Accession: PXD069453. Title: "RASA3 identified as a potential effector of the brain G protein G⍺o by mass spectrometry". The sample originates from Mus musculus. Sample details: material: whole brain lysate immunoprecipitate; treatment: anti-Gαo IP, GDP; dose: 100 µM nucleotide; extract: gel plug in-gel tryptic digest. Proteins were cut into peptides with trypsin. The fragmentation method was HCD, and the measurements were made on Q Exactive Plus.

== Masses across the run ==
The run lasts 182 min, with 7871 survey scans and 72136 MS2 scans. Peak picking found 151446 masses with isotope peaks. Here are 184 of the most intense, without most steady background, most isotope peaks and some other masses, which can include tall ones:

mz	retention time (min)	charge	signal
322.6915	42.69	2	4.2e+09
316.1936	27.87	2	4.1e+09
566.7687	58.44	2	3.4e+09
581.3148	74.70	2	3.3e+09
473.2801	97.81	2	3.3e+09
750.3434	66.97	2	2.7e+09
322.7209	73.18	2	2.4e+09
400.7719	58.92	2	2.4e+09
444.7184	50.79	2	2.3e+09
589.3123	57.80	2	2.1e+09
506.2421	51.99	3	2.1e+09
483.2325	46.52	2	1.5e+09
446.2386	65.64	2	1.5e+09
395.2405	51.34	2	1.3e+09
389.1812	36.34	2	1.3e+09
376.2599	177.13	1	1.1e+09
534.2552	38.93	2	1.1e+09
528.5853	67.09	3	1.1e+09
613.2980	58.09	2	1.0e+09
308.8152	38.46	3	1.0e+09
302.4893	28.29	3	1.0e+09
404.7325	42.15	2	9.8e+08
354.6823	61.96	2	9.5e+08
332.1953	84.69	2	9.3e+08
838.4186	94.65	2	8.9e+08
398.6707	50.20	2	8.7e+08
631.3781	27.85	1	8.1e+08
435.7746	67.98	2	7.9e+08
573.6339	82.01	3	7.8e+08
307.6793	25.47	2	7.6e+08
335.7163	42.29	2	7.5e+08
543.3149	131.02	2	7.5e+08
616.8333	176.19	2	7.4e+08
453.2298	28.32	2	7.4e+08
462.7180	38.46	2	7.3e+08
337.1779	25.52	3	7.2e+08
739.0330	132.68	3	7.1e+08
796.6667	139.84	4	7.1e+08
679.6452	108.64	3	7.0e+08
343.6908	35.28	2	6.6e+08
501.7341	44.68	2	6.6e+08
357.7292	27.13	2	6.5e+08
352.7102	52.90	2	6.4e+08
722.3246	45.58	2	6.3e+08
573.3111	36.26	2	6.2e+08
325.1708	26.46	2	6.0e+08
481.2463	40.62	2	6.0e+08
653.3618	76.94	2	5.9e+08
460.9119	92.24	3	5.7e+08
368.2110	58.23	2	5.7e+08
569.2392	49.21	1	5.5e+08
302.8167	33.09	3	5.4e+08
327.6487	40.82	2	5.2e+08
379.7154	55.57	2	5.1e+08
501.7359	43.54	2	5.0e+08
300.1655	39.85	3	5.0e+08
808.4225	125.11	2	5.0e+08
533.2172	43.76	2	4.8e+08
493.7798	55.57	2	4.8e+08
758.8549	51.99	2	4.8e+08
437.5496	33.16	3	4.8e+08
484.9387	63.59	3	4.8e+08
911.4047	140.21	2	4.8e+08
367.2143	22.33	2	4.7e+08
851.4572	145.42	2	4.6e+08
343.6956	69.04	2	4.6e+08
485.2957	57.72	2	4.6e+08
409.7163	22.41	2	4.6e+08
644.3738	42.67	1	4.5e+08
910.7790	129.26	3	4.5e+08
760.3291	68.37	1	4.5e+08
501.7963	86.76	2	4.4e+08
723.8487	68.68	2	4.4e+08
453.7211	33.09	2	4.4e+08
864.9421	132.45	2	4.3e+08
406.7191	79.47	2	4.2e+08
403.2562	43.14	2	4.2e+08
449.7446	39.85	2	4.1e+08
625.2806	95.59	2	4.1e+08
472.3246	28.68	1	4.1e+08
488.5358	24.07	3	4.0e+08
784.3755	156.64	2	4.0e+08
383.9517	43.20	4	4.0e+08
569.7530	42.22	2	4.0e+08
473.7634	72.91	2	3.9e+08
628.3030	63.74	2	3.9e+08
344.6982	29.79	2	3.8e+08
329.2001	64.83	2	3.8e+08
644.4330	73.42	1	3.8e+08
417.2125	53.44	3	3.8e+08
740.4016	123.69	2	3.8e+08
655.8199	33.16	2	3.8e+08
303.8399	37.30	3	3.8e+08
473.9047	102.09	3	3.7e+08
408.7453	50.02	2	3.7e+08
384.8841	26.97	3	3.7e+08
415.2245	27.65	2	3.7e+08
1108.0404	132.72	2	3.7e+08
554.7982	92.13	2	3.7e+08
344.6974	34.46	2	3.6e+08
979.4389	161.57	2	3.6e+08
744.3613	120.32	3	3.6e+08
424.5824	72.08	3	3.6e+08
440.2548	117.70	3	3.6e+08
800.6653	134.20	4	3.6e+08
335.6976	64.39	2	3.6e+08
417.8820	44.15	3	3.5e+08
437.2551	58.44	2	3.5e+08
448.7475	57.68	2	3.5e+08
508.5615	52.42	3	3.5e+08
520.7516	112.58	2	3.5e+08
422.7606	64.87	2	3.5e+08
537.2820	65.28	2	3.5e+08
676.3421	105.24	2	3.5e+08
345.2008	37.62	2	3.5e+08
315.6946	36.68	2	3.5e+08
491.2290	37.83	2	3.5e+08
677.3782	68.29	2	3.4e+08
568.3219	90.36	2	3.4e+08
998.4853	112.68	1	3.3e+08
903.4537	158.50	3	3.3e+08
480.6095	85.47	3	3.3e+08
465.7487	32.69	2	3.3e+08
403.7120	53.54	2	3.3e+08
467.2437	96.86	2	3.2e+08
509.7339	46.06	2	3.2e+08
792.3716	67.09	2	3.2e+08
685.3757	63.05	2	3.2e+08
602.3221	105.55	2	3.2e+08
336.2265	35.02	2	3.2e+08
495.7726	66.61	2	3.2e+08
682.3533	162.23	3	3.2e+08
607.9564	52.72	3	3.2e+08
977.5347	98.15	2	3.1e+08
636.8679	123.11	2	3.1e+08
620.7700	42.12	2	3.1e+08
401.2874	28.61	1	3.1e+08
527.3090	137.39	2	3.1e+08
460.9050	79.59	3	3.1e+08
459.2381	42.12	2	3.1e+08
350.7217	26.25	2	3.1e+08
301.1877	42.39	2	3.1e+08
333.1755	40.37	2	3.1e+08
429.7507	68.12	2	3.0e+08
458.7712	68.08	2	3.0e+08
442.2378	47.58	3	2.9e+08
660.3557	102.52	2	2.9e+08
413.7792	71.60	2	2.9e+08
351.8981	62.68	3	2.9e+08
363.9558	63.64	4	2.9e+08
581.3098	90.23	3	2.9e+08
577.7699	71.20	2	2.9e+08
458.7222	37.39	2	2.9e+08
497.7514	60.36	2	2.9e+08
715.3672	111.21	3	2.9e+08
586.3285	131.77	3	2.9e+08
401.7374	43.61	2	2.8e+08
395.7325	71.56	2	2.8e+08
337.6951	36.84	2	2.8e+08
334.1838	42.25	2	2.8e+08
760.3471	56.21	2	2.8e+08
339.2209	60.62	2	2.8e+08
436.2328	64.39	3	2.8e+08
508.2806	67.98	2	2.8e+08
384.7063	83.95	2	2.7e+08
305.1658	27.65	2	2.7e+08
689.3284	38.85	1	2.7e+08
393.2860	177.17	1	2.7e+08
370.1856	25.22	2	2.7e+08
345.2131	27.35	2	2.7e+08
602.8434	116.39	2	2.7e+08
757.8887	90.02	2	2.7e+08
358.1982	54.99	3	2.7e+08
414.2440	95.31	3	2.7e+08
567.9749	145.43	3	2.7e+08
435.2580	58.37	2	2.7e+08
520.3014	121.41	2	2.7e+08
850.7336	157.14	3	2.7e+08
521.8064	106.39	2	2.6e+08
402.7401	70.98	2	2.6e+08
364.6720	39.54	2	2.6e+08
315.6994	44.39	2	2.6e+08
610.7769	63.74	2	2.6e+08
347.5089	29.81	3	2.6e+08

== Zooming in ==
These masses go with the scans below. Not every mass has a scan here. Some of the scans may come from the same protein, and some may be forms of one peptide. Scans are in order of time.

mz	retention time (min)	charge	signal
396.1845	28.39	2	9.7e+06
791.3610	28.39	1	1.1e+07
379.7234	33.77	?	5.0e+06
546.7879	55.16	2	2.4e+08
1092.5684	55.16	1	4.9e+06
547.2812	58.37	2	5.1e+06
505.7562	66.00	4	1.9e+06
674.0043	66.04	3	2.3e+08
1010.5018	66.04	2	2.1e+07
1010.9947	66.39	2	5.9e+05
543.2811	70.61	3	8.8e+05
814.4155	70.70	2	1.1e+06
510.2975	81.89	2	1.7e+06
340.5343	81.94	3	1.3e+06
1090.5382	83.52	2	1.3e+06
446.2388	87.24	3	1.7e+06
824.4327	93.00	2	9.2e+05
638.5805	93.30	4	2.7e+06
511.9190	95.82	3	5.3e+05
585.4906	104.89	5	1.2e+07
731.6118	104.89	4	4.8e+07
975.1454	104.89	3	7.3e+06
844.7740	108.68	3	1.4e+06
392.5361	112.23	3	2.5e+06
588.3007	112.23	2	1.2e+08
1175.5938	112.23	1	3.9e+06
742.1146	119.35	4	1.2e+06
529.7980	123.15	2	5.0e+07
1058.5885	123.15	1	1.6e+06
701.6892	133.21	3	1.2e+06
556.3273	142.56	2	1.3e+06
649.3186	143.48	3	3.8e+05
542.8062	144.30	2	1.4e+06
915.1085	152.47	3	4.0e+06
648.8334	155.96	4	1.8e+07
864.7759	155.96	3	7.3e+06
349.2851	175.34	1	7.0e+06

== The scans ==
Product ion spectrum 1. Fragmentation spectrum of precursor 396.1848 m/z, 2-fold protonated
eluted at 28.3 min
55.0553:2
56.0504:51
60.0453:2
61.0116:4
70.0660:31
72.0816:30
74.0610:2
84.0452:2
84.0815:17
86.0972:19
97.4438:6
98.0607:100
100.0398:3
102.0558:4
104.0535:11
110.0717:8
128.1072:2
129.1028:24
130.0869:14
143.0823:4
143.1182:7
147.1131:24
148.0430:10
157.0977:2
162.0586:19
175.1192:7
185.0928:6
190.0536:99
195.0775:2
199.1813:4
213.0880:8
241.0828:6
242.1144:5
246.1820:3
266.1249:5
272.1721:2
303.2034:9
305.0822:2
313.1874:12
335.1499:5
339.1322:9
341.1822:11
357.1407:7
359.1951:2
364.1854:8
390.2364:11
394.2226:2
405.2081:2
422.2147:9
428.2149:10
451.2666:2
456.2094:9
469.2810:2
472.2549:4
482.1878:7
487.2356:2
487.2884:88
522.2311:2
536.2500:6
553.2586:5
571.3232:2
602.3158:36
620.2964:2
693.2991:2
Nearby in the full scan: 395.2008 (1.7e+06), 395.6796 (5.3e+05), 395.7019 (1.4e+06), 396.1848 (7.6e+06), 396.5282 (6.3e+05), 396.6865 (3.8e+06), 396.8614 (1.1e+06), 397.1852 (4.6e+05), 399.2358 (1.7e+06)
Labelled peaks: 147.1131 (y1), 246.1820 (y2), 303.2034 (y3), 390.2364 (y4), 487.2884 (y5), 602.3158 (y6), 190.0536 (b1), 305.0822 (b2), 129.1028 (y1-H2O), 130.0869 (y1-NH3), 469.2810 (y5-H2O), 241.0828 (b2-CH4SO), 482.1878 (b5-CH4SO), 162.0586 (a1), 364.1854 (precursor-CH4SO^2), 157.0977 (internal GV), 185.0928 (internal PS), 213.0880 (internal DP), 242.1144 (internal PSG), 341.1822 (internal PSGV), 357.1407 (internal DPSG), 60.0453 (S immonium), 70.0660 (P immonium), 72.0816 (V immonium), 84.0815 (K-NH3 immonium), 104.0535 (M immonium)
Sequences that fit: {"(+42.01)-M(+15.99)DPSGVK": "99%"}

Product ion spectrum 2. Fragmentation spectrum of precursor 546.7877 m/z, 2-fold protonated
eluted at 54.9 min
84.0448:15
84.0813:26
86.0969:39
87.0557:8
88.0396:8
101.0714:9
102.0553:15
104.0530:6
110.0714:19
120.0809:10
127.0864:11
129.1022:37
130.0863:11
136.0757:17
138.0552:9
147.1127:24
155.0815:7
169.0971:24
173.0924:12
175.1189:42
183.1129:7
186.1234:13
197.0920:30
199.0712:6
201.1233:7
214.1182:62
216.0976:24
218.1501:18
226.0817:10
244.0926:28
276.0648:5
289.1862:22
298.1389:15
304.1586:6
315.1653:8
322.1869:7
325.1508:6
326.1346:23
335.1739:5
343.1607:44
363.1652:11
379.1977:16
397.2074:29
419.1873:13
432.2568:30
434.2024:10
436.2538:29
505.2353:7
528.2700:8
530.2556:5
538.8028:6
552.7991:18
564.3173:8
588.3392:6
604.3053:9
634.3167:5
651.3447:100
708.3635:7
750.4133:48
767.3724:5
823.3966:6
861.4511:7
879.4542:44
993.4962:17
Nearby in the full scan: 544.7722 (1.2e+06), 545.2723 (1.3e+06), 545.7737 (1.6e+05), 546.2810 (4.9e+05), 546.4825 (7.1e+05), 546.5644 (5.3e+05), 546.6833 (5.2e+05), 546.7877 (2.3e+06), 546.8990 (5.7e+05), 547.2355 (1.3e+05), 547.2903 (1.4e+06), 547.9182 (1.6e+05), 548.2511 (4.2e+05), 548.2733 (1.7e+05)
Labelled peaks: 147.1127 (y1), 218.1501 (y2), 289.1862 (y3), 436.2538 (y4), 564.3173 (y5), 651.3447 (y6), 750.4133 (y7), 879.4542 (y8), 993.4962 (y9), 214.1182 (b2), 343.1607 (b3), 129.1022 (y1-H2O), 130.0863 (y1-NH3), 201.1233 (y2-NH3), 634.3167 (y6-NH3), 861.4511 (y8-H2O), 197.0920 (b2-NH3), 325.1508 (b3-H2O), 326.1346 (b3-NH3), 186.1234 (a2), 315.1653 (a3), 216.0976 (internal SQ), 226.0817 (internal NE-H2O), 244.0926 (internal NE), 363.1652 (internal SQF), 434.2024 (internal SQFA), 84.0448 (E-H2O immonium), 84.0813 (K-NH3 immonium), 87.0557 (N immonium), 101.0714 (Q immonium), 102.0553 (E immonium), 120.0809 (F immonium)
Sequences that fit: {"VNEVSQFAAK": "99%"}

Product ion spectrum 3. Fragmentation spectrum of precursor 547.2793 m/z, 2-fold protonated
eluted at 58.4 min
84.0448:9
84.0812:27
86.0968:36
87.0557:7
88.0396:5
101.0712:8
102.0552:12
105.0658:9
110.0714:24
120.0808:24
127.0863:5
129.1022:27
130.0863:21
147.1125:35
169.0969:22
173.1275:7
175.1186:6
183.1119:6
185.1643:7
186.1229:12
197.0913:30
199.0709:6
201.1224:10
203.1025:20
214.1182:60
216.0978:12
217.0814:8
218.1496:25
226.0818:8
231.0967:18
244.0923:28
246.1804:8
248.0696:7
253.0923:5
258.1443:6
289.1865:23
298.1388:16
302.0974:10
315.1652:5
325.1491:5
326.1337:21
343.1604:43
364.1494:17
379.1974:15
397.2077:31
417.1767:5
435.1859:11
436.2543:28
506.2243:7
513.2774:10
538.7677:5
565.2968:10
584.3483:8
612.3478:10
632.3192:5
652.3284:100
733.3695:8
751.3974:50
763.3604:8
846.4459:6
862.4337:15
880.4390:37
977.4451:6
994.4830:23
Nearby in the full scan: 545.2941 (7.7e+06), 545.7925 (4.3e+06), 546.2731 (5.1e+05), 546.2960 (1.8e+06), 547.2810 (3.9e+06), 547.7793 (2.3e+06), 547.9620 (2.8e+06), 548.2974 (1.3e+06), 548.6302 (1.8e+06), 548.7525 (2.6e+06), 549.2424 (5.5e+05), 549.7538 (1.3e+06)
Against scan 2, this peptide measures about 0.98 Da heavier. Shared peaks include that scan's b2, b3, y1, y2, y3 and y4. Moved by the same mass: scan 2's y5 to 565.2968, y6 to 652.3284, y7 to 751.3974, y8 to 880.4390, y9 to 994.4830.
Labelled peaks: 147.1125 (y1), 218.1496 (y2), 289.1865 (y3), 436.2543 (y4), 565.2968 (y5), 652.3284 (y6), 751.3974 (y7), 880.4390 (y8), 994.4830 (y9), 214.1182 (b2), 343.1604 (b3), 129.1022 (y1-H2O), 130.0863 (y1-NH3), 201.1224 (y2-NH3), 862.4337 (y8-H2O), 197.0913 (b2-NH3), 325.1491 (b3-H2O), 326.1337 (b3-NH3), 186.1229 (a2), 315.1652 (a3), 538.7677 (precursor-NH3^2), 199.0709 (internal SQ(+0.98)-H2O), 216.0978 (internal NE-CO), 217.0814 (internal SQ(+0.98)), 226.0818 (internal NE-H2O), 244.0923 (internal NE), 364.1494 (internal SQ(+0.98)F), 435.1859 (internal SQ(+0.98)FA), 84.0448 (E-H2O immonium), 84.0812 (K-NH3 immonium), 87.0557 (N immonium), 102.0552 (E immonium), 120.0808 (F immonium)
Sequences that fit: {"VNEVSQ(+0.98)FAAK": "99%"}

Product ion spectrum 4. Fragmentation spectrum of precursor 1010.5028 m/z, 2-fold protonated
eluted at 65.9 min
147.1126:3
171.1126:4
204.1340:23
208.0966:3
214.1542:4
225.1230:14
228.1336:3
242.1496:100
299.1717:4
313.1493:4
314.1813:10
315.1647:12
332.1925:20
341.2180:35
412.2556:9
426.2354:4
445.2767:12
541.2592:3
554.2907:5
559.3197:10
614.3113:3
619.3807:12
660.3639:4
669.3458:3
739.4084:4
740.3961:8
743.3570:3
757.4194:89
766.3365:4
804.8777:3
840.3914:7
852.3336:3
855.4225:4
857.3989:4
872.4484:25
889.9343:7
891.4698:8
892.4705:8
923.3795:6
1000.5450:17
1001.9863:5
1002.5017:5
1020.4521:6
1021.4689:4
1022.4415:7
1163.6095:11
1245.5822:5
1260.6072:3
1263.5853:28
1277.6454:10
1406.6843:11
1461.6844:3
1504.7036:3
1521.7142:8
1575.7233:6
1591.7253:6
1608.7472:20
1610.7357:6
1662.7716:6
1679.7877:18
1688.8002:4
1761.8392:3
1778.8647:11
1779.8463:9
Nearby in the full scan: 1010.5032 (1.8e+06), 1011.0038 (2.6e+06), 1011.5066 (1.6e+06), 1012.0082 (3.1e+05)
Labelled peaks: 147.1126 (y1), 204.1340 (y2), 332.1925 (y3), 445.2767 (y4), 559.3197 (y5), 660.3639 (y6), 757.4194 (y7), 872.4484 (y8), 1000.5450 (y9), 1163.6095 (y10), 1277.6454 (y11), 1406.6843 (y12), 1521.7142 (y13), 1608.7472 (y14), 804.8777 (y14^2), 1679.7877 (y15), 840.3914 (y15^2), 1778.8647 (y16), 889.9343 (y16^2), 242.1496 (b2), 341.2180 (b3), 412.2556 (b4), 614.3113 (b6), 743.3570 (b7), 857.3989 (b8), 1263.5853 (b11), 1461.6844 (b13), 1575.7233 (b14), 1688.8002 (b15), 314.1813 (y3-H2O), 315.1647 (y3-NH3), 739.4084 (y7-H2O), 740.3961 (y7-NH3), 855.4225 (y8-NH3), 1591.7253 (y14-NH3), 1662.7716 (y15-NH3), 1761.8392 (y16-NH3), 225.1230 (b2-NH3), 1245.5822 (b11-H2O), 214.1542 (a2), 1001.9863 (precursor-NH3^2), 171.1126 (internal VA), 228.1336 (internal QV), 299.1717 (internal QVA), 313.1493 (internal PTN), 426.2354 (internal PTNL), 554.2907 (internal PTNLQ)
Sequences that fit: {"LQVASDENYKDPTNLQGK": "99%"}

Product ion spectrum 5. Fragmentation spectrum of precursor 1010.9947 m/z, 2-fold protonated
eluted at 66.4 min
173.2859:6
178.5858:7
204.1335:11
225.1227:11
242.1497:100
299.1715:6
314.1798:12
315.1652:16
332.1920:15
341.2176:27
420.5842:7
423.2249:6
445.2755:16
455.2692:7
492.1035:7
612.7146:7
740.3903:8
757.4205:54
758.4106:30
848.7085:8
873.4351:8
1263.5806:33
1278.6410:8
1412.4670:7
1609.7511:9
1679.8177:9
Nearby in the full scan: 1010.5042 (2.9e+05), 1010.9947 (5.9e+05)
Relative to scan 4, the neutral mass is about 0.98 Da heavier. The peaks in common include that scan's b2, b3, b11, y2, y3 and y4. Shifted by that mass: that scan's y7 to 758.4106, y8 to 873.4351, y11 to 1278.6410, y14 to 1609.7511.
Labelled peaks: 204.1335 (y2), 332.1920 (y3), 445.2755 (y4), 758.4106 (y7), 873.4351 (y8), 1278.6410 (y11), 1609.7511 (y14), 242.1497 (b2), 341.2176 (b3), 1263.5806 (b11), 314.1798 (y3-H2O), 315.1652 (y3-NH3), 740.3903 (y7-H2O), 225.1227 (b2-NH3), 299.1715 (internal QVA)
Sequences that fit: {"LQVASDENYKDPTN(+0.98)LQGK": "95%"}

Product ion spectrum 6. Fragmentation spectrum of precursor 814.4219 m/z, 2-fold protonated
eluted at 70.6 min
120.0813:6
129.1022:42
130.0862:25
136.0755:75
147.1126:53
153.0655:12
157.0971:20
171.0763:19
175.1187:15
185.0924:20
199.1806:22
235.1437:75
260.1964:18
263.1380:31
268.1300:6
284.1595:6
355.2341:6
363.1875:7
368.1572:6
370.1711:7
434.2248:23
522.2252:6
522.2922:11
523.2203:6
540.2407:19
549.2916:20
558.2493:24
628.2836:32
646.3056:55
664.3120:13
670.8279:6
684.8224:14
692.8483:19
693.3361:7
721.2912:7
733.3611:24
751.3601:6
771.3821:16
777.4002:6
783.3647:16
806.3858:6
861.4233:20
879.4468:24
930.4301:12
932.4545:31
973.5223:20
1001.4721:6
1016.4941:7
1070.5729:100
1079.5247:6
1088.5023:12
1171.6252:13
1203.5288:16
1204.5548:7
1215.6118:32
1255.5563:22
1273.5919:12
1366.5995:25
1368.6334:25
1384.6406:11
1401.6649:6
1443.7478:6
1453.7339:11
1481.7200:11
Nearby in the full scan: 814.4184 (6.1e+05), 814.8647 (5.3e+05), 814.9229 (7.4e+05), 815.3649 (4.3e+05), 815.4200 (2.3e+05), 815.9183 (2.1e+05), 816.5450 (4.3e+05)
Labelled peaks: 147.1126 (y1), 260.1964 (y2), 879.4468 (y7), 1016.4941 (y8), 1273.5919 (y10), 1401.6649 (y11), 355.2341 (b3), 1255.5563 (b10), 628.2836 (b10^2), 1368.6334 (b11), 684.8224 (b11^2), 1481.7200 (b12), 129.1022 (y1-H2O), 130.0862 (y1-NH3), 861.4233 (y7-H2O), 1384.6406 (y11-NH3), 199.1806 (a2), 1453.7339 (a12)
Sequences that fit: {"LIQEQHPEEELIK, carrying a sodium ion in place of a proton (+21.982 Da) at an undetermined site": "90%"}

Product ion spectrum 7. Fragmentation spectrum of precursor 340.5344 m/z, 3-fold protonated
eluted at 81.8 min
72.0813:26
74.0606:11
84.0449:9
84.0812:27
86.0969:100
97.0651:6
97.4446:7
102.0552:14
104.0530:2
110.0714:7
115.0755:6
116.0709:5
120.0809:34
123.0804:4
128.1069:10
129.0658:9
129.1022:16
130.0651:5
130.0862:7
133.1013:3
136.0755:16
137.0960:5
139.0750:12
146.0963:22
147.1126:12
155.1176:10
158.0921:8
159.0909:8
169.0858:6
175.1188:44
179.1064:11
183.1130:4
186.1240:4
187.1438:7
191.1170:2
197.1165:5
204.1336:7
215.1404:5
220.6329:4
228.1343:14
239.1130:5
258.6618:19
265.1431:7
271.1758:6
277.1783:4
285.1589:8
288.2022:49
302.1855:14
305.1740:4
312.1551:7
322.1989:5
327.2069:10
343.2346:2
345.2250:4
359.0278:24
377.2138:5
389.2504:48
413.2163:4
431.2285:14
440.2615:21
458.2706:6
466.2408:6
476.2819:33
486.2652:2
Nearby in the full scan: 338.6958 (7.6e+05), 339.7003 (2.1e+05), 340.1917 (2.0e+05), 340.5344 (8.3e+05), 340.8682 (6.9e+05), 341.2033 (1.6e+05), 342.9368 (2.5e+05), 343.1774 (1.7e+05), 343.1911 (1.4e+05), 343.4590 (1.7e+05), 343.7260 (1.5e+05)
Labelled peaks: 175.1188 (y1), 288.2022 (y2), 389.2504 (y3), 476.2819 (y4), 302.1855 (b2), 431.2285 (b3), 158.0921 (y1-NH3), 271.1758 (y2-NH3), 186.1240 (y3-H2O^2), 458.2706 (y4-H2O), 285.1589 (b2-NH3), 413.2163 (b3-H2O), 146.0963 (a1), 187.1438 (internal TL-CO), 215.1404 (internal TL), 74.0606 (T immonium), 84.0449 (E-H2O immonium), 84.0812 (K-NH3 immonium), 86.0969 (L/I immonium), 102.0552 (E immonium), 120.0809 (F immonium)
Sequences that fit: {"(+26.02)-FKELSTLR": "85%"}

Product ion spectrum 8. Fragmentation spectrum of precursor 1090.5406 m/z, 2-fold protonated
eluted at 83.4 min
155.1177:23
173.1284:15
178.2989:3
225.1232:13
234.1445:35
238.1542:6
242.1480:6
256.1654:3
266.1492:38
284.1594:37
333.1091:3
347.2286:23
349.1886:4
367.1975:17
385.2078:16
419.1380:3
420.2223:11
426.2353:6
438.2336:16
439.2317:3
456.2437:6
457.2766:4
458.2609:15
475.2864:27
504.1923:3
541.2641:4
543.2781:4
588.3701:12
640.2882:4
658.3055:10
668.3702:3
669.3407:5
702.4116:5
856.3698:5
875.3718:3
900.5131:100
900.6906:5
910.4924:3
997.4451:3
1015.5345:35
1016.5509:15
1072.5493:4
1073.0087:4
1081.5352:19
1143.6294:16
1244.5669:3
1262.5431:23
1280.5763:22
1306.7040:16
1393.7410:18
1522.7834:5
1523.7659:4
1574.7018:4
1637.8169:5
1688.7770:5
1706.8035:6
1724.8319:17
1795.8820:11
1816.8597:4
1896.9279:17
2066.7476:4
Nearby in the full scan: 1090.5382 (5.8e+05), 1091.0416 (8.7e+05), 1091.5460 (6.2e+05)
Labelled peaks: 234.1445 (y2), 347.2286 (y3), 475.2864 (y4), 588.3701 (y5), 702.4116 (y6), 900.5131 (y8), 1015.5345 (y9), 1143.6294 (y10), 1306.7040 (y11), 1393.7410 (y12), 1522.7834 (y13), 1637.8169 (y14), 1724.8319 (y15), 1795.8820 (y16), 1896.9279 (y17), 284.1594 (b2), 385.2078 (b3), 456.2437 (b4), 543.2781 (b5), 658.3055 (b6), 1280.5763 (b11), 457.2766 (y4-H2O), 458.2609 (y4-NH3), 1706.8035 (y15-H2O), 266.1492 (b2-H2O), 367.1975 (b3-H2O), 438.2336 (b4-H2O), 640.2882 (b6-H2O), 856.3698 (b8-H2O), 1262.5431 (b11-H2O), 1574.7018 (b14-H2O), 1688.7770 (b15-NH3), 256.1654 (a2), 1081.5352 (precursor-H2O^2), 242.1480 (internal IQ), 419.1380 (internal SDES), 426.2353 (internal PTNI)
Sequences that fit: {"(+42.01)-LQTASDESYKDPTNIQLSK": "80%"}

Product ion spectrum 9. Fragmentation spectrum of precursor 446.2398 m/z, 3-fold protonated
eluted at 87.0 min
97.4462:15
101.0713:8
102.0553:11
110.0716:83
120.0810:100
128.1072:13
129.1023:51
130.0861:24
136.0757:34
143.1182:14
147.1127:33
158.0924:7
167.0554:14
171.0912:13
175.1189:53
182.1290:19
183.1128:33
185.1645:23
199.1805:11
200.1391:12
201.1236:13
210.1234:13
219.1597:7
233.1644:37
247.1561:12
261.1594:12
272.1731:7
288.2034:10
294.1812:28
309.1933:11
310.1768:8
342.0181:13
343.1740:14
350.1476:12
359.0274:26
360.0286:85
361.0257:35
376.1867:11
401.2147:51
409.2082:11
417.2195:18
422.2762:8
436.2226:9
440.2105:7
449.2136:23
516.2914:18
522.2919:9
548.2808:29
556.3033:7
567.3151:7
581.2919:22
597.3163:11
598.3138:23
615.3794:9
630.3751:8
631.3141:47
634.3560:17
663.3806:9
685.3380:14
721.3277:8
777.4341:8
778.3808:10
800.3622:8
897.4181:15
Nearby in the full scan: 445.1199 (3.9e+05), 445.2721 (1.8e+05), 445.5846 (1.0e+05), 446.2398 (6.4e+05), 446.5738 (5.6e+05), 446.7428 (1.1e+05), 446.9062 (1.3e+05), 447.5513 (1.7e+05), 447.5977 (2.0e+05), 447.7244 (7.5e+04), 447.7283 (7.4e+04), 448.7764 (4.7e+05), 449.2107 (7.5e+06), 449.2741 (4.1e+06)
Labelled peaks: 175.1189 (y1), 401.2147 (y3), 548.2808 (y4), 685.3380 (y5), 343.1740 (y5^2), 800.3622 (y6), 897.4181 (y7), 449.2136 (y7^2), 158.0924 (y1-NH3), 440.2105 (y7-H2O^2), 210.1234 (b2-H2O), 309.1933 (b3-H2O), 310.1768 (b3-NH3), 422.2762 (b4-H2O), 634.3560 (b6-H2O), 101.0713 (a1), 200.1391 (a2), 350.1476 (internal PDH), 102.0553 (E immonium), 110.0716 (H immonium), 120.0810 (F immonium)
Sequences that fit: {"QVVLPDHFPER": "99%"}

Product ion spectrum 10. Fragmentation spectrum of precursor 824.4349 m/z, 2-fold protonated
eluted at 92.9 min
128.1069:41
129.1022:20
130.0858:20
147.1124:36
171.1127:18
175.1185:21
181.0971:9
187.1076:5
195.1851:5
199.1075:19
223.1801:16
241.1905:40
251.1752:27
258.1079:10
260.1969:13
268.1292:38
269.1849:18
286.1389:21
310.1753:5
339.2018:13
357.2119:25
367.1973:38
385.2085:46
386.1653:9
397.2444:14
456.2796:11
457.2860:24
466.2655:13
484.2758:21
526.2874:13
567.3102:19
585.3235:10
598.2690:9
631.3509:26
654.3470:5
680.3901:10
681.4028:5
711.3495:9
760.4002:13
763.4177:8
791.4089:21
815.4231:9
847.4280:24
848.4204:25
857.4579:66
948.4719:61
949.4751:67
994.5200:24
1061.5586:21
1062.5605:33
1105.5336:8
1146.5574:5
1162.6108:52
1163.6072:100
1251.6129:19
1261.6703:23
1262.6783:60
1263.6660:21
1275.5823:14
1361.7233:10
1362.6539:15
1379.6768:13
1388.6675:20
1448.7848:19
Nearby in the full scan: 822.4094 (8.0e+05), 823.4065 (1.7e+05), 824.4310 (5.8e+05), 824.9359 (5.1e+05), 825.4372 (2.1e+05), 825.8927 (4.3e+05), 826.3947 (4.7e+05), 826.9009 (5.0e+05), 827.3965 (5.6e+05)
Compared with scan 6, this peptide measures about 20.03 Da heavier. Shared peaks include that scan's y1 and y2. Shifted by that mass: scan 6's b10 to 1275.5823, b11 to 1388.6675.
Labelled peaks: 147.1124 (y1), 260.1969 (y2), 760.4002 (y6), 857.4579 (y7), 994.5200 (y8), 1251.6129 (y10), 1379.6768 (y11), 269.1849 (b2), 397.2444 (b3), 526.2874 (b4), 654.3470 (b5), 791.4089 (b6), 1275.5823 (b10), 1388.6675 (b11), 129.1022 (y1-H2O), 130.0858 (y1-NH3), 1362.6539 (y11-NH3), 251.1752 (b2-H2O), 128.1069 (a1), 241.1905 (a2), 815.4231 (precursor-H2O^2), 386.1653 (internal QEQ), 598.2690 (internal PEEEL)
Sequences that fit: {"(+42.01)-LIQEQHPEEELIK": "80%"}

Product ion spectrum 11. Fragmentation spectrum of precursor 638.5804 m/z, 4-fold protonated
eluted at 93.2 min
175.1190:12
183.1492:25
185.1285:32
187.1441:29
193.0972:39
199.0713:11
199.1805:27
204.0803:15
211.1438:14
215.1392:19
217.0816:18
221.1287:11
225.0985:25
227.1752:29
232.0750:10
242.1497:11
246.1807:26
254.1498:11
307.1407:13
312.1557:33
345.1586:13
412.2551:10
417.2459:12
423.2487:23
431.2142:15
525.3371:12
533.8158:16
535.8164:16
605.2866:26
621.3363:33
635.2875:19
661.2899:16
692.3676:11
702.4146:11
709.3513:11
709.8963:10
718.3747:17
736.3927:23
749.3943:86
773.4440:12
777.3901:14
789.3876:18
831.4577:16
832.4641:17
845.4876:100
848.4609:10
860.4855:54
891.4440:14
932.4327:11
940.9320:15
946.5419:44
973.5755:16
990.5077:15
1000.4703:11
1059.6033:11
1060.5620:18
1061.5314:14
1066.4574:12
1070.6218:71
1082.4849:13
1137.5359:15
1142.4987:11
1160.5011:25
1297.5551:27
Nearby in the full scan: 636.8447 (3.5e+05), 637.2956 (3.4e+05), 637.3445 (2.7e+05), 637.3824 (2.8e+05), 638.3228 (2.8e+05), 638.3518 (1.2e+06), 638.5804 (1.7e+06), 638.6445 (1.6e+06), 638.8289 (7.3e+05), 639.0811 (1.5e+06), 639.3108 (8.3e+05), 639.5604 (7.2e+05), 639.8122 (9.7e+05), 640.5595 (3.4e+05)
Labelled peaks: 246.1807 (y2), 702.4146 (y6), 773.4440 (y7), 860.4855 (y8), 973.5755 (y9), 1070.6218 (y10), 535.8164 (y10^2), 832.4641 (y15^2), 185.1285 (b2), 345.1586 (b3), 1000.4703 (b9), 789.3876 (b14^2)
Sequences that fit: {"ALC(+57.02)AEADRLQQSHPLSASQIQVK picked at isotope +1": "70%", "ALC(+57.02)AEADRLQQ(+0.98)SHPLSASQIQVK": "5%", "ALC(+57.02)AEADRLQ(+0.98)QSHPLSASQIQVK": "5%"}

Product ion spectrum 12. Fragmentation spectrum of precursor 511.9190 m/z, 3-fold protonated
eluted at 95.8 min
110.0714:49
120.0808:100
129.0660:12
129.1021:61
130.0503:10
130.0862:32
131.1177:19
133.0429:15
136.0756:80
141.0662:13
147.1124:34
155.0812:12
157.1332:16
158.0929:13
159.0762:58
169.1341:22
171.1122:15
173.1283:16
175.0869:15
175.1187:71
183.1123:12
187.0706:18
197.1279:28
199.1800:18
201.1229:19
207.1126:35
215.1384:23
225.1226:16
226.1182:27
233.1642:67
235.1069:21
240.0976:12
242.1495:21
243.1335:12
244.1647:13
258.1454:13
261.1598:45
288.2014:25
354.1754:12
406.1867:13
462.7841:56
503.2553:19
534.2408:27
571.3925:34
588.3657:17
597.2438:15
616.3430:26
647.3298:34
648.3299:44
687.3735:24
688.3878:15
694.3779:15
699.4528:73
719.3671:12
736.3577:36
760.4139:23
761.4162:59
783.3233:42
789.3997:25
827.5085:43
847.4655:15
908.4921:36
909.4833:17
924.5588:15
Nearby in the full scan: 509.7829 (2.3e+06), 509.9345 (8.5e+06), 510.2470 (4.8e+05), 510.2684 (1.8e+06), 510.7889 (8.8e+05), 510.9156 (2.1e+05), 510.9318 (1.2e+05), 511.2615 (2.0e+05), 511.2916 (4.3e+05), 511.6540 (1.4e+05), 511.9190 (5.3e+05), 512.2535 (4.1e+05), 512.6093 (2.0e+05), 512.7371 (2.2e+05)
Labelled peaks: 147.1124 (y1), 719.3671 (y5), 847.4655 (y6), 187.0706 (b2), 129.1021 (y1-H2O), 130.0862 (y1-NH3), 258.1454 (y2-H2O), 159.0762 (a2)
Sequences that fit: {"DAEELEKW(+15.99)IQEK": "40%"}

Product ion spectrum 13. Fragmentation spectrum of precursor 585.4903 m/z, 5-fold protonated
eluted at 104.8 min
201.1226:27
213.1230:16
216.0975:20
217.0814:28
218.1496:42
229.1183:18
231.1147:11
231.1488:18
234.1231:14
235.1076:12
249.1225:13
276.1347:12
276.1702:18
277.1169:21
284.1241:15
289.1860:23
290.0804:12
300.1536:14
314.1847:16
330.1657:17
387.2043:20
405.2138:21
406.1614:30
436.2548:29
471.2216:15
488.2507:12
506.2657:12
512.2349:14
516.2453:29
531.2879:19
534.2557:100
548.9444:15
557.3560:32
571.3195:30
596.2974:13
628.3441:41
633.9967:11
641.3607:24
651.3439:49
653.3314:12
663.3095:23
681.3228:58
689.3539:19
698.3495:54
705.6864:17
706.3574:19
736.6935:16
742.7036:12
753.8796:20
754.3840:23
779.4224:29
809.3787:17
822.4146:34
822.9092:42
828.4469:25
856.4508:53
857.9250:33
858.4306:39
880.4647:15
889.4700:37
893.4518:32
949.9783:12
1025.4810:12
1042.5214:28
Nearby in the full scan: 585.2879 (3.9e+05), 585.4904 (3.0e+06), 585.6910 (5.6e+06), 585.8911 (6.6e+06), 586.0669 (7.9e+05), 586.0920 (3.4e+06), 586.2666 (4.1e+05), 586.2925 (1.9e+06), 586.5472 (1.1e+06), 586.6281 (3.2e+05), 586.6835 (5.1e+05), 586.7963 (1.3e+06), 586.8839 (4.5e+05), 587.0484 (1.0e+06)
Relative to scan 2, this peptide measures about 1830.85 Da heavier. The peaks in common include scan 2's y2, y3, y4 and y6.
Labelled peaks: 218.1496 (y2), 289.1860 (y3), 436.2548 (y4), 651.3439 (y6), 689.3539 (y12^2), 753.8796 (y13^2), 822.4146 (y14^2), 857.9250 (y15^2), 893.4518 (y16^2), 949.9783 (y17^2), 705.6864 (y19^3), 276.1702 (b2), 405.2138 (b3), 534.2557 (b4), 681.3228 (b5), 809.3787 (b6), 516.2453 (b13^3), 201.1226 (y2-NH3), 488.2507 (y9-H2O^2), 387.2043 (b3-H2O), 663.3095 (b5-H2O), 653.3314 (a5), 216.0975 (internal SQ), 217.0814 (internal TD), 229.1183 (internal DL), 249.1225 (internal FE-CO), 276.1347 (internal FQ), 277.1169 (internal FE), 300.1536 (internal DLA), 330.1657 (internal TDL), 406.1614 (internal FEE), 754.3840 (y13^2 iso1), 822.9092 (y14^2 iso1), 858.4306 (y15^2 iso1)
Sequences that fit: {"KFEEFQTDLAAHEERVNEVSQFAAK": "99%"}

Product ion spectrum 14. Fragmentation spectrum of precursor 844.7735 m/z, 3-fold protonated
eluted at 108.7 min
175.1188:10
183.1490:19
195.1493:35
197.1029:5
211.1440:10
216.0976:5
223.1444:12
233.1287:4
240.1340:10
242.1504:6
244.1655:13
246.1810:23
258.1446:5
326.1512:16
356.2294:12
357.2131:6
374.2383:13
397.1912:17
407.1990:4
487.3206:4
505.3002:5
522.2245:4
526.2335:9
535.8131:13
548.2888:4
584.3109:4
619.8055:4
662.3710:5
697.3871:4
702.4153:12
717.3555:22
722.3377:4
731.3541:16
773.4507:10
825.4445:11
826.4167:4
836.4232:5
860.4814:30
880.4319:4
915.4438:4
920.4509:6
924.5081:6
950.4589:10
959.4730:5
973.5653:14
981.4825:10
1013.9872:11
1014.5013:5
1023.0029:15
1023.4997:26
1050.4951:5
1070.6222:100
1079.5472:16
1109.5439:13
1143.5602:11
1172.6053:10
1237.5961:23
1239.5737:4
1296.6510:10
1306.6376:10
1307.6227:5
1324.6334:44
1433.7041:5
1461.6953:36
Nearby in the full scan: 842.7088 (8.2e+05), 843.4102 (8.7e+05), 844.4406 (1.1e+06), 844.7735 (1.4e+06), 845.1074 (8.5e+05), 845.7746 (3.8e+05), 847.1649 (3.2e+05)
Labelled peaks: 246.1810 (y2), 374.2383 (y3), 487.3206 (y4), 244.1655 (y4^2), 702.4153 (y6), 773.4507 (y7), 860.4814 (y8), 973.5653 (y9), 1070.6222 (y10), 535.8131 (y10^2), 619.8055 (b11^2), 880.4319 (b16^2), 959.4730 (b18^2), 1023.4997 (b19^2), 356.2294 (y3-H2O), 357.2131 (y3-NH3), 1307.6227 (b12-H2O), 950.4589 (b18-H2O^2), 1014.5013 (b19-H2O^2)
Sequences that fit: {"ALC(+57.02)AE(-18.01)ADRLQQSHPLSASQIQVK": "15%", "ALC(+57.02)AEAD(-18.01)RLQQSHPLSASQIQVK": "15%", "ALC(+57.02)AEADRLQQS(-18.01)HPLSASQIQVK": "10%"}

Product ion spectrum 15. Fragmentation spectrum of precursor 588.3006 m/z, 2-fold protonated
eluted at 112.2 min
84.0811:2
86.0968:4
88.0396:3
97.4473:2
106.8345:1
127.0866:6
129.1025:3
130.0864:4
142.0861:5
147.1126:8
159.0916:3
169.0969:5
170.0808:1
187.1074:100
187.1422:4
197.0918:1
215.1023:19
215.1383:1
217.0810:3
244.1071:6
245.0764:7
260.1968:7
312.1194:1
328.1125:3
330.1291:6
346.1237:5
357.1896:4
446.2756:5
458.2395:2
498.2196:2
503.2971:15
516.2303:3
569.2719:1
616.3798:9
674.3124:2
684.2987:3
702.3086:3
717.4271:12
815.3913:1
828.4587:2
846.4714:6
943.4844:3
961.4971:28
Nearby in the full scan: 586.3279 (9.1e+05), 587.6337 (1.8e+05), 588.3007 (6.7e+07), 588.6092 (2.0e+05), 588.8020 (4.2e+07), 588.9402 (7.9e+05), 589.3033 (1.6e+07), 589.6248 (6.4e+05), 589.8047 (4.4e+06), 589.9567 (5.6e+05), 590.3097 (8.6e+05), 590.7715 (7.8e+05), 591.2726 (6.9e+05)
Labelled peaks: 147.1126 (y1), 260.1968 (y2), 446.2756 (y3), 503.2971 (y4), 616.3798 (y5), 717.4271 (y6), 846.4714 (y7), 961.4971 (y8), 215.1023 (b2), 330.1291 (b3), 129.1025 (y1-H2O), 130.0864 (y1-NH3), 828.4587 (y7-H2O), 943.4844 (y8-H2O), 197.0918 (b2-H2O), 312.1194 (b3-H2O), 88.0396 (a1), 187.1074 (a2), 187.1422 (internal TI-CO), 215.1383 (internal TI), 217.0810 (internal DE-CO), 244.1071 (internal GW), 245.0764 (internal DE), 328.1125 (internal DET-H2O), 346.1237 (internal DET), 357.1896 (internal IGW), 458.2395 (internal TIGW), 84.0811 (K-NH3 immonium), 86.0968 (L/I immonium), 159.0916 (W immonium)
Sequences that fit: {"DVDETIGWIK": "99%"}

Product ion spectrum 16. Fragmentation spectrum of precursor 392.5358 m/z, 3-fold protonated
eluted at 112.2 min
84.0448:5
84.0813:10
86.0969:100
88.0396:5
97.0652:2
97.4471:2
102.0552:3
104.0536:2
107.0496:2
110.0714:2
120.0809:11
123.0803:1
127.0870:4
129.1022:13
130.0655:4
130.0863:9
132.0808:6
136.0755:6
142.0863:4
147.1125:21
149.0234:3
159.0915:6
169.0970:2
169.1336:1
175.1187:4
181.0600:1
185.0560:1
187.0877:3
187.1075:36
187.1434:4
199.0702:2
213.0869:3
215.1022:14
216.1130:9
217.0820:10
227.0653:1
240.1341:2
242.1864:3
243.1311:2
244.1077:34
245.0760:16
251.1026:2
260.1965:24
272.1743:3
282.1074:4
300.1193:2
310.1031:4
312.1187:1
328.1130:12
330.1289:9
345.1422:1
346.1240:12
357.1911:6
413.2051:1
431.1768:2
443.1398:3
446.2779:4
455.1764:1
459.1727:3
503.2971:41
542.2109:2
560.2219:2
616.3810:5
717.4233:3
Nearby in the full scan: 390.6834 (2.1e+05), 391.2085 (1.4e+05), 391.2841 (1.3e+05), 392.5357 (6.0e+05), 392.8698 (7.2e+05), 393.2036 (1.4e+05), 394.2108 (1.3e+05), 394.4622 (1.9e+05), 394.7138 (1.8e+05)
The same neutral mass as scan 15, at another charge and at about the same time. The peaks in common include that scan's b2, b3, y1, y2, y3, y4, y5 and y6.
Labelled peaks: 147.1125 (y1), 260.1965 (y2), 446.2779 (y3), 503.2971 (y4), 616.3810 (y5), 717.4233 (y6), 215.1022 (b2), 330.1289 (b3), 459.1727 (b4), 560.2219 (b5), 129.1022 (y1-H2O), 130.0863 (y1-NH3), 242.1864 (y2-H2O), 312.1187 (b3-H2O), 542.2109 (b5-H2O), 88.0396 (a1), 187.1075 (a2), 431.1768 (a4), 216.1130 (internal GW-CO), 217.0820 (internal DE-CO), 227.0653 (internal DE-H2O), 244.1077 (internal GW), 245.0760 (internal DE), 328.1130 (internal DET-H2O), 346.1240 (internal DET), 357.1911 (internal IGW), 84.0448 (E-H2O immonium), 84.0813 (K-NH3 immonium), 86.0969 (L/I immonium), 102.0552 (E immonium), 159.0915 (W immonium)
Sequences that fit: {"DVDETIGWIK": "99%"}

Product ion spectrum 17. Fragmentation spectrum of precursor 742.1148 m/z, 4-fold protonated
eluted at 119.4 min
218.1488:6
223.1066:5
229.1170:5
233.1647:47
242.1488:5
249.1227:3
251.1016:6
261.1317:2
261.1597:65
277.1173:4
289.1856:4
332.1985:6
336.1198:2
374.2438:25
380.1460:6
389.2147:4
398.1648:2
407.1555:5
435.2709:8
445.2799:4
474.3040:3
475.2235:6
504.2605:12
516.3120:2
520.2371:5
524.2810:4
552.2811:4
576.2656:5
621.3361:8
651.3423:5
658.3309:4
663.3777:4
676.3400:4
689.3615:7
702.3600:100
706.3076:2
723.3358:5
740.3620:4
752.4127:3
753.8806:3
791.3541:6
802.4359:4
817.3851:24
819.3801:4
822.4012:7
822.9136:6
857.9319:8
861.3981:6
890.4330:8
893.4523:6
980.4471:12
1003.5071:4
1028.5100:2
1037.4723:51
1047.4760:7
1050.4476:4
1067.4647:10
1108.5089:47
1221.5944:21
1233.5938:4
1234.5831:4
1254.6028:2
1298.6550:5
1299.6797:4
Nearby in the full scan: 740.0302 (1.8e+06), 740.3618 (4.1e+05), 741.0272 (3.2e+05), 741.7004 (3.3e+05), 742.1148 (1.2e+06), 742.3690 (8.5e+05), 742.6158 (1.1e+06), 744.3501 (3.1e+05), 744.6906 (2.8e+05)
Against scan 13, the neutral mass is about 42.01 Da heavier. Recurring here: scan 13's y2, y3, y6, y12^2, y13^2, y14^2, y15^2 and y16^2. Shifted by that mass: scan 13's b4 to 576.2656, b5 to 723.3358.
Labelled peaks: 218.1488 (y2), 289.1856 (y3), 651.3423 (y6), 689.3615 (y12^2), 753.8806 (y13^2), 822.4012 (y14^2), 857.9319 (y15^2), 893.4523 (y16^2), 576.2656 (b4), 723.3358 (b5), 1067.4647 (b8), 658.3309 (b16^3), 1108.5089 (b18^2), 706.3076 (b5-NH3), 1050.4476 (b8-NH3), 1233.5938 (b10-H2O), 1234.5831 (b10-NH3)
Sequences that fit: {"(+42.01)-KFEEFQTDLAAHEERVNEVSQFAAK": "65%", "K(+42.01)FEEFQTDLAAHEERVNEVSQFAAK": "20%"}

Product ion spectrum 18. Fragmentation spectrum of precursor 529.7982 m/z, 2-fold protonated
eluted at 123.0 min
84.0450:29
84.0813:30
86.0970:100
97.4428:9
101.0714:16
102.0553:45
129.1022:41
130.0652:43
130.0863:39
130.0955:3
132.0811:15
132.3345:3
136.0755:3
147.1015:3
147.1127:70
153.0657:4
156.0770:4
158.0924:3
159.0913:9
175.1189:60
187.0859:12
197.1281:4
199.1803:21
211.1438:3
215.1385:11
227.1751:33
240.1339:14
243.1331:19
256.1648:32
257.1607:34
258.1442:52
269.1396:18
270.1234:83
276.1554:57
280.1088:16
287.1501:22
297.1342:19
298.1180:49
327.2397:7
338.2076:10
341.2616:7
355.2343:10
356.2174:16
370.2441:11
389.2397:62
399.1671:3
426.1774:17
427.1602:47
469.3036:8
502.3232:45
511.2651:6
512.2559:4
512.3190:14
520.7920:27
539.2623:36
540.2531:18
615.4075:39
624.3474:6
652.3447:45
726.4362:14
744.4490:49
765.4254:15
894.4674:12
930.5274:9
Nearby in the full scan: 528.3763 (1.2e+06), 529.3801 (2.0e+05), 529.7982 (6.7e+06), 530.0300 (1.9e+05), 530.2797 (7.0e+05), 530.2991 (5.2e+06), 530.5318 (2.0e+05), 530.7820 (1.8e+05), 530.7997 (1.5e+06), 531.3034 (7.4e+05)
Labelled peaks: 147.1127 (y1), 276.1554 (y2), 389.2397 (y3), 502.3232 (y4), 615.4075 (y5), 744.4490 (y6), 930.5274 (y7), 129.1022 (y1-H2O), 130.0863 (y1-NH3), 258.1442 (y2-H2O), 726.4362 (y6-H2O), 297.1342 (b2-H2O), 298.1180 (b2-NH3), 426.1774 (b3-H2O), 427.1602 (b3-NH3), 539.2623 (b4-H2O), 652.3447 (b5-H2O), 765.4254 (b6-H2O), 894.4674 (b7-H2O), 101.0714 (a1), 287.1501 (a2), 520.7920 (precursor-H2O^2), 199.1803 (internal LL-CO), 215.1385 (internal EL-CO), 227.1751 (internal LL), 243.1331 (internal EL), 338.2076 (internal ELL-H2O), 356.2174 (internal ELL), 469.3036 (internal ELLL), 84.0450 (E-H2O immonium), 84.0813 (K-NH3 immonium), 86.0970 (L/I immonium), 102.0553 (E immonium), 159.0913 (W immonium)
Sequences that fit: {"QWELLLEK": "99%"}

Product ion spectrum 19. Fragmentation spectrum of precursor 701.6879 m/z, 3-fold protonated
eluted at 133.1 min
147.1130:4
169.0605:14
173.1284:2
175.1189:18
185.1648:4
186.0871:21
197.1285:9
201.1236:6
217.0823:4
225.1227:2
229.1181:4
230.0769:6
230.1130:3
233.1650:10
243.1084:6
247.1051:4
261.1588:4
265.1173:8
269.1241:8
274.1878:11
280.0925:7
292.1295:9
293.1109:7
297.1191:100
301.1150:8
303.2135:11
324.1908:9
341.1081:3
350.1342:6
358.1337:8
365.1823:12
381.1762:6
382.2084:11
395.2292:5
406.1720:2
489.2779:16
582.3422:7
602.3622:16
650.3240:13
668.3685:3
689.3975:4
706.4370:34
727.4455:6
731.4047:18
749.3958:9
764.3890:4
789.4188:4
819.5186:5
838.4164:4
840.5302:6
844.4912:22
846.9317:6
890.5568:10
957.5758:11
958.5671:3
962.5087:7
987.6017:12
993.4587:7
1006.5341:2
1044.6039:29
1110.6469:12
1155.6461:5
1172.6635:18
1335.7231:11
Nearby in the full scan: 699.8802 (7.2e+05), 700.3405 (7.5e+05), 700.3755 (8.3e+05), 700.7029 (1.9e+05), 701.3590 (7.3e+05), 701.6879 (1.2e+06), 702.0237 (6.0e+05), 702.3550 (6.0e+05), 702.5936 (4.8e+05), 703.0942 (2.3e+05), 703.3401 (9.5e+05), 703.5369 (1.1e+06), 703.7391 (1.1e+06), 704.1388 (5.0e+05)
Labelled peaks: 175.1189 (y1), 303.2135 (y2), 489.2779 (y4), 602.3622 (y5), 731.4047 (y6), 844.4912 (y7), 957.5758 (y8), 1044.6039 (y9), 1172.6635 (y10), 1335.7231 (y11), 668.3685 (y11^2), 169.0605 (b2), 297.1191 (b3), 1155.6461 (y10-NH3), 838.4164 (y14-H2O^2), 280.0925 (b3-NH3), 269.1241 (a3), 173.1284 (internal SL-CO), 186.0871 (internal GQ), 201.1236 (internal SL), 229.1181 (internal ID), 292.1295 (internal QY)
Sequences that fit: {"(-17.03)-QGQIDDQYQSLLELGEKR": "90%"}

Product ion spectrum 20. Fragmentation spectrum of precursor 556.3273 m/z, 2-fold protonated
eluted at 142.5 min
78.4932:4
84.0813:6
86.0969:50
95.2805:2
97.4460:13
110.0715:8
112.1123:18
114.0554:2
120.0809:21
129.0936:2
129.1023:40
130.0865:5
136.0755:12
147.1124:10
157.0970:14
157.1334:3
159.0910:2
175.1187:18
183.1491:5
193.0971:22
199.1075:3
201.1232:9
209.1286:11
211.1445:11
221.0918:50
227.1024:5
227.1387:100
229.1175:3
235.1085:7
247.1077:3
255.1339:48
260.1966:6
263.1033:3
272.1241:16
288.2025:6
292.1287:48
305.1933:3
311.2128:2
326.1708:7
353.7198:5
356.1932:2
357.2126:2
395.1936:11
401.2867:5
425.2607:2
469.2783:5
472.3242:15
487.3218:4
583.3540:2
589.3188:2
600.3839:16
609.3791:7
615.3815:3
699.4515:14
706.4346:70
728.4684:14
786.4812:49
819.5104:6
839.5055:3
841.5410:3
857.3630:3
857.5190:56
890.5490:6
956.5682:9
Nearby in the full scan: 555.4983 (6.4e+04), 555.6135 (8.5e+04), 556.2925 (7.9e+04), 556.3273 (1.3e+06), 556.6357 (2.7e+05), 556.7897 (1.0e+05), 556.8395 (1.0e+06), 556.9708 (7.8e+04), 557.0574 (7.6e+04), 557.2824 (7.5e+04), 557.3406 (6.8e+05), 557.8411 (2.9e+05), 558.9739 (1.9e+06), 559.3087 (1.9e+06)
Labelled peaks: 175.1187 (y1), 288.2025 (y2), 401.2867 (y3), 472.3242 (y4), 600.3839 (y5), 699.4515 (y6), 786.4812 (y7), 857.5190 (y8), 255.1339 (b2), 326.1708 (b3), 583.3540 (y5-NH3), 839.5055 (y8-H2O), 395.1936 (b4-H2O), 114.0554 (a1), 227.1387 (a2), 86.0969 (L/I immonium)
Sequences that fit: {"(+26.02)-DLASVQALLR": "65%"}

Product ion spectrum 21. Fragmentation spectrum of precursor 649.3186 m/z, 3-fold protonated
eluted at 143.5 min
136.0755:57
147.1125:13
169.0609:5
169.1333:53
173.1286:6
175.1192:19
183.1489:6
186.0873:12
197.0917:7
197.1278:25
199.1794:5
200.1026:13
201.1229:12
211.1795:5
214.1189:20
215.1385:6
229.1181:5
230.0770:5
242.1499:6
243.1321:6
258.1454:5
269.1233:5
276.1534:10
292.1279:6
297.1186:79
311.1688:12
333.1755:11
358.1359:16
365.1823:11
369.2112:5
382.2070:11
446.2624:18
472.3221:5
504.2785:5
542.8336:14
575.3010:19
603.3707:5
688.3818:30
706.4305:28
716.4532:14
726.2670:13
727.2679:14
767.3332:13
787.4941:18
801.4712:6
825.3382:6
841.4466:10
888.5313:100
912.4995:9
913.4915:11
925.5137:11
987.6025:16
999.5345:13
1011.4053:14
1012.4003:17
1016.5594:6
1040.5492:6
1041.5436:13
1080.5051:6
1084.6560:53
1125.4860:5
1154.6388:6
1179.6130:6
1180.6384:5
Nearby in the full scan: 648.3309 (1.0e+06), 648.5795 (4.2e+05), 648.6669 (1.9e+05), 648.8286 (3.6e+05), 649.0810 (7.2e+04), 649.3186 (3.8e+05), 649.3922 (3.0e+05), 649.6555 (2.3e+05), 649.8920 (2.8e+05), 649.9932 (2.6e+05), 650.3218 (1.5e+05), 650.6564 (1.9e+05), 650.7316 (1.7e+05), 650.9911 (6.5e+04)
Labelled peaks: 147.1125 (y1), 276.1534 (y2), 333.1755 (y3), 446.2624 (y4), 575.3010 (y5), 688.3818 (y6), 801.4712 (y7), 1016.5594 (y9), 1179.6130 (y10), 169.0609 (b2), 297.1186 (b3), 767.3332 (b7), 258.1454 (y2-H2O), 999.5345 (y9-NH3), 269.1233 (a3), 358.1359 (internal DNQ), 136.0755 (Y immonium)
Sequences that fit: {"(-17.03)-QGQIDNQYQSLLELGEK": "99%"}

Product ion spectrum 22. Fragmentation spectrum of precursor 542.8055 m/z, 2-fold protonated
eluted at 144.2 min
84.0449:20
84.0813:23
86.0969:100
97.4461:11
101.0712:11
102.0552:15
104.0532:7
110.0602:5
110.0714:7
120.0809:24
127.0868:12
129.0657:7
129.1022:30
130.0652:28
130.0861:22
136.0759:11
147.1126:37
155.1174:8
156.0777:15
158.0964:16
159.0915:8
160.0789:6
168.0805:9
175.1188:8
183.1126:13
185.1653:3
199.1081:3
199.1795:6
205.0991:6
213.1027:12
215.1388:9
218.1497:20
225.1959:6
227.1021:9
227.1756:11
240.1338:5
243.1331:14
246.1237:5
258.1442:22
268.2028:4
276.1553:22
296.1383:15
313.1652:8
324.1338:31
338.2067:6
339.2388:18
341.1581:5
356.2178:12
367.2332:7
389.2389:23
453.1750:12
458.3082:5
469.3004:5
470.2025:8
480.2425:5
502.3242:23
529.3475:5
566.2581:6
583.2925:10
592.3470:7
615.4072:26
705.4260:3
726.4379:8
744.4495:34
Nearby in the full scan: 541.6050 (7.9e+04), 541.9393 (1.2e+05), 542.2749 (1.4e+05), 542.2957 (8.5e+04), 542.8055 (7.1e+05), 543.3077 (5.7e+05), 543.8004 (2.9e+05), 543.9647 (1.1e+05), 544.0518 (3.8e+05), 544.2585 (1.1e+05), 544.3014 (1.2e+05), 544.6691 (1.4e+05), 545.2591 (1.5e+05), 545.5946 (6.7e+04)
Compared with scan 18, the neutral mass is about 26.01 Da heavier. Shared peaks include scan 18's y1, y2, y3, y4, y5 and y6.
Labelled peaks: 147.1126 (y1), 276.1553 (y2), 389.2389 (y3), 502.3242 (y4), 615.4072 (y5), 744.4495 (y6), 341.1581 (b2), 470.2025 (b3), 583.2925 (b4), 129.1022 (y1-H2O), 130.0861 (y1-NH3), 258.1442 (y2-H2O), 726.4379 (y6-H2O), 324.1338 (b2-NH3), 453.1750 (b3-NH3), 566.2581 (b4-NH3), 127.0868 (a1), 313.1652 (a2), 199.1795 (internal LL-CO), 215.1388 (internal EL-CO), 227.1756 (internal LL), 243.1331 (internal EL), 338.2067 (internal ELL-H2O), 356.2178 (internal ELL), 469.3004 (internal ELLL), 84.0449 (E-H2O immonium), 84.0813 (K-NH3 immonium), 86.0969 (L/I immonium), 101.0712 (Q immonium), 102.0552 (E immonium), 159.0915 (W immonium)
Sequences that fit: {"(+26.02)-QWELLLEK": "65%"}

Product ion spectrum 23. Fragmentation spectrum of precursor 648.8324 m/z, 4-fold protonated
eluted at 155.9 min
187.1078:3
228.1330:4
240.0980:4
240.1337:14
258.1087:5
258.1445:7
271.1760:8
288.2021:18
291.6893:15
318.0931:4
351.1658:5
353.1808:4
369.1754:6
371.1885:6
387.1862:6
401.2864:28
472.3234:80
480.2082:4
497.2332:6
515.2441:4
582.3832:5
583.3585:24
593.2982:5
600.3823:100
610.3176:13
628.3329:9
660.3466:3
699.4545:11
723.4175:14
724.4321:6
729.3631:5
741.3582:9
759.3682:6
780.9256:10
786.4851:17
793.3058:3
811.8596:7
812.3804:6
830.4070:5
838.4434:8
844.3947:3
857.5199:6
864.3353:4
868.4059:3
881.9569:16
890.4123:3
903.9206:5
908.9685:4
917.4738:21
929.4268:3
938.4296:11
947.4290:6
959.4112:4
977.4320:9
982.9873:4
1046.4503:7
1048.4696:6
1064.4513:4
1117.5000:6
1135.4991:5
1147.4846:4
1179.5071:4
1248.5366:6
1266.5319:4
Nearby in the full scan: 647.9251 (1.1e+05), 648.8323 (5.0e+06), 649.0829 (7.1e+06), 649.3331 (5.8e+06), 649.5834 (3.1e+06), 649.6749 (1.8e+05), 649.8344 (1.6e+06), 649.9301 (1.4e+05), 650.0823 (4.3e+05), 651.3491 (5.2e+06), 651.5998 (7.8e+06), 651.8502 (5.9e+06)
Labelled peaks: 288.2021 (y2), 401.2864 (y3), 472.3234 (y4), 600.3823 (y5), 699.4545 (y6), 786.4851 (y7), 857.5199 (y8), 723.4175 (y13^2), 780.9256 (y14^2), 838.4434 (y15^2), 881.9569 (y16^2), 917.4738 (y17^2), 982.9873 (y18^2), 258.1445 (b2), 387.1862 (b3), 515.2441 (b4), 628.3329 (b5), 759.3682 (b6), 830.4070 (b7), 1147.4846 (b10), 811.8596 (b14^2), 868.4059 (b15^2), 903.9206 (b16^2), 947.4290 (b17^2), 271.1760 (y2-NH3), 583.3585 (y5-NH3), 908.9685 (y17-NH3^2), 240.1337 (b2-H2O), 369.1754 (b3-H2O), 497.2332 (b4-H2O), 610.3176 (b5-H2O), 741.3582 (b6-H2O), 371.1885 (b6-H2O^2), 938.4296 (b17-H2O^2), 187.1078 (internal SV), 228.1330 (internal VQ), 240.0980 (internal EQ-H2O), 258.1087 (internal EQ), 318.0931 (internal SDD)
Sequences that fit: {"EKEQLMASDDFGRDLASVQALLR": "99%"}

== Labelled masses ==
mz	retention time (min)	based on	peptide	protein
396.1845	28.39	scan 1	(+42.01)-M(+15.99)DPSGVK	Sptan1
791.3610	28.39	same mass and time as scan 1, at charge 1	(+42.01)-M(+15.99)DPSGVK	Sptan1
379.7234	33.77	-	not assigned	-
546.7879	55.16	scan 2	VNEVSQFAAK	Sptan1
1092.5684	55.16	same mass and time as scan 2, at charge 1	VNEVSQFAAK	Sptan1
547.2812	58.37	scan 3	VNEVSQ(+0.98)FAAK	Sptan1
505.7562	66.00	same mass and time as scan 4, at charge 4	LQVASDENYKDPTNLQGK	Sptan1
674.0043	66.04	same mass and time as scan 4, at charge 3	LQVASDENYKDPTNLQGK	Sptan1
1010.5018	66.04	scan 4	LQVASDENYKDPTNLQGK	Sptan1
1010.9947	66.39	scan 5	LQVASDENYKDPTN(+0.98)LQGK	Sptan1
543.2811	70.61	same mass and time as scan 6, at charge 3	LIQEQHPEEELIK + a sodium ion in place of a proton (+21.982 Da) (site open)	Sptan1
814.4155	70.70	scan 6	LIQEQHPEEELIK with a sodium ion in place of a proton (+21.982 Da) (unlocalised)	Sptan1
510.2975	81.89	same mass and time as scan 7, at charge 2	(+26.02)-FKELSTLR	Sptan1
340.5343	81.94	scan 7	(+26.02)-FKELSTLR	Sptan1
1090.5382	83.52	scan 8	(+42.01)-LQTASDESYKDPTNIQLSK (uncertain)	a variant or close relative of Sptan1, if the peptide is right
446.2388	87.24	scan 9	QVVLPDHFPER	Kctd16
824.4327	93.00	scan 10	(+42.01)-LIQEQHPEEELIK (uncertain)	Sptan1, if the peptide is right
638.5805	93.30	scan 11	ALC(+57.02)AEADRLQQSHPLSASQIQVK picked at isotope +1 (modification uncertain)	Sptan1
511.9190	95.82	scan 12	DAEELEKW(+15.99)IQEK (only a guess)	Sptan1, if the peptide is right
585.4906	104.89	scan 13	KFEEFQTDLAAHEERVNEVSQFAAK	Sptan1
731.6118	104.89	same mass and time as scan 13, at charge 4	KFEEFQTDLAAHEERVNEVSQFAAK	Sptan1
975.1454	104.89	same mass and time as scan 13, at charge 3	KFEEFQTDLAAHEERVNEVSQFAAK	Sptan1
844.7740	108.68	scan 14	ALC(+57.02)AE(-18.01)ADRLQQSHPLSASQIQVK (only a guess)	Sptan1, if the peptide is right
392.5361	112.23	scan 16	DVDETIGWIK	Sptan1
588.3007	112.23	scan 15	DVDETIGWIK	Sptan1
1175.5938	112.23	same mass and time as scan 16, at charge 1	DVDETIGWIK	Sptan1
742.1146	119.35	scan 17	(+42.01)-KFEEFQTDLAAHEERVNEVSQFAAK (uncertain)	Sptan1, if the peptide is right
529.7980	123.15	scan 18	QWELLLEK	Sptan1
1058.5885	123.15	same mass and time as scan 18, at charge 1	QWELLLEK	Sptan1
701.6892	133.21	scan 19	(-17.03)-QGQIDDQYQSLLELGEKR	a variant or close relative of Sptan1
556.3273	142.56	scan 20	(+26.02)-DLASVQALLR (uncertain)	Sptan1, if the peptide is right
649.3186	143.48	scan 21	(-17.03)-QGQIDNQYQSLLELGEK	a variant or close relative of Sptan1
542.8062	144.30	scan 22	(+26.02)-QWELLLEK (uncertain)	Sptan1, if the peptide is right
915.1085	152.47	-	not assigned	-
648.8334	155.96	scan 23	EKEQLMASDDFGRDLASVQALLR	Sptan1
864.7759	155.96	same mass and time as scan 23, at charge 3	EKEQLMASDDFGRDLASVQALLR	Sptan1
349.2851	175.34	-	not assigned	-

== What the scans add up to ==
- Scans 1, 2, 3, 4, 5, 6, 7, 11, 13, 15, 16, 18, 19, 21 and 23: 12 peptides of Spectrin alpha chain, non-erythrocytic 1 (Sptan1, P16546) or of its close relatives. Scans 8, 10, 12, 14, 17, 20 and 22 may belong here too.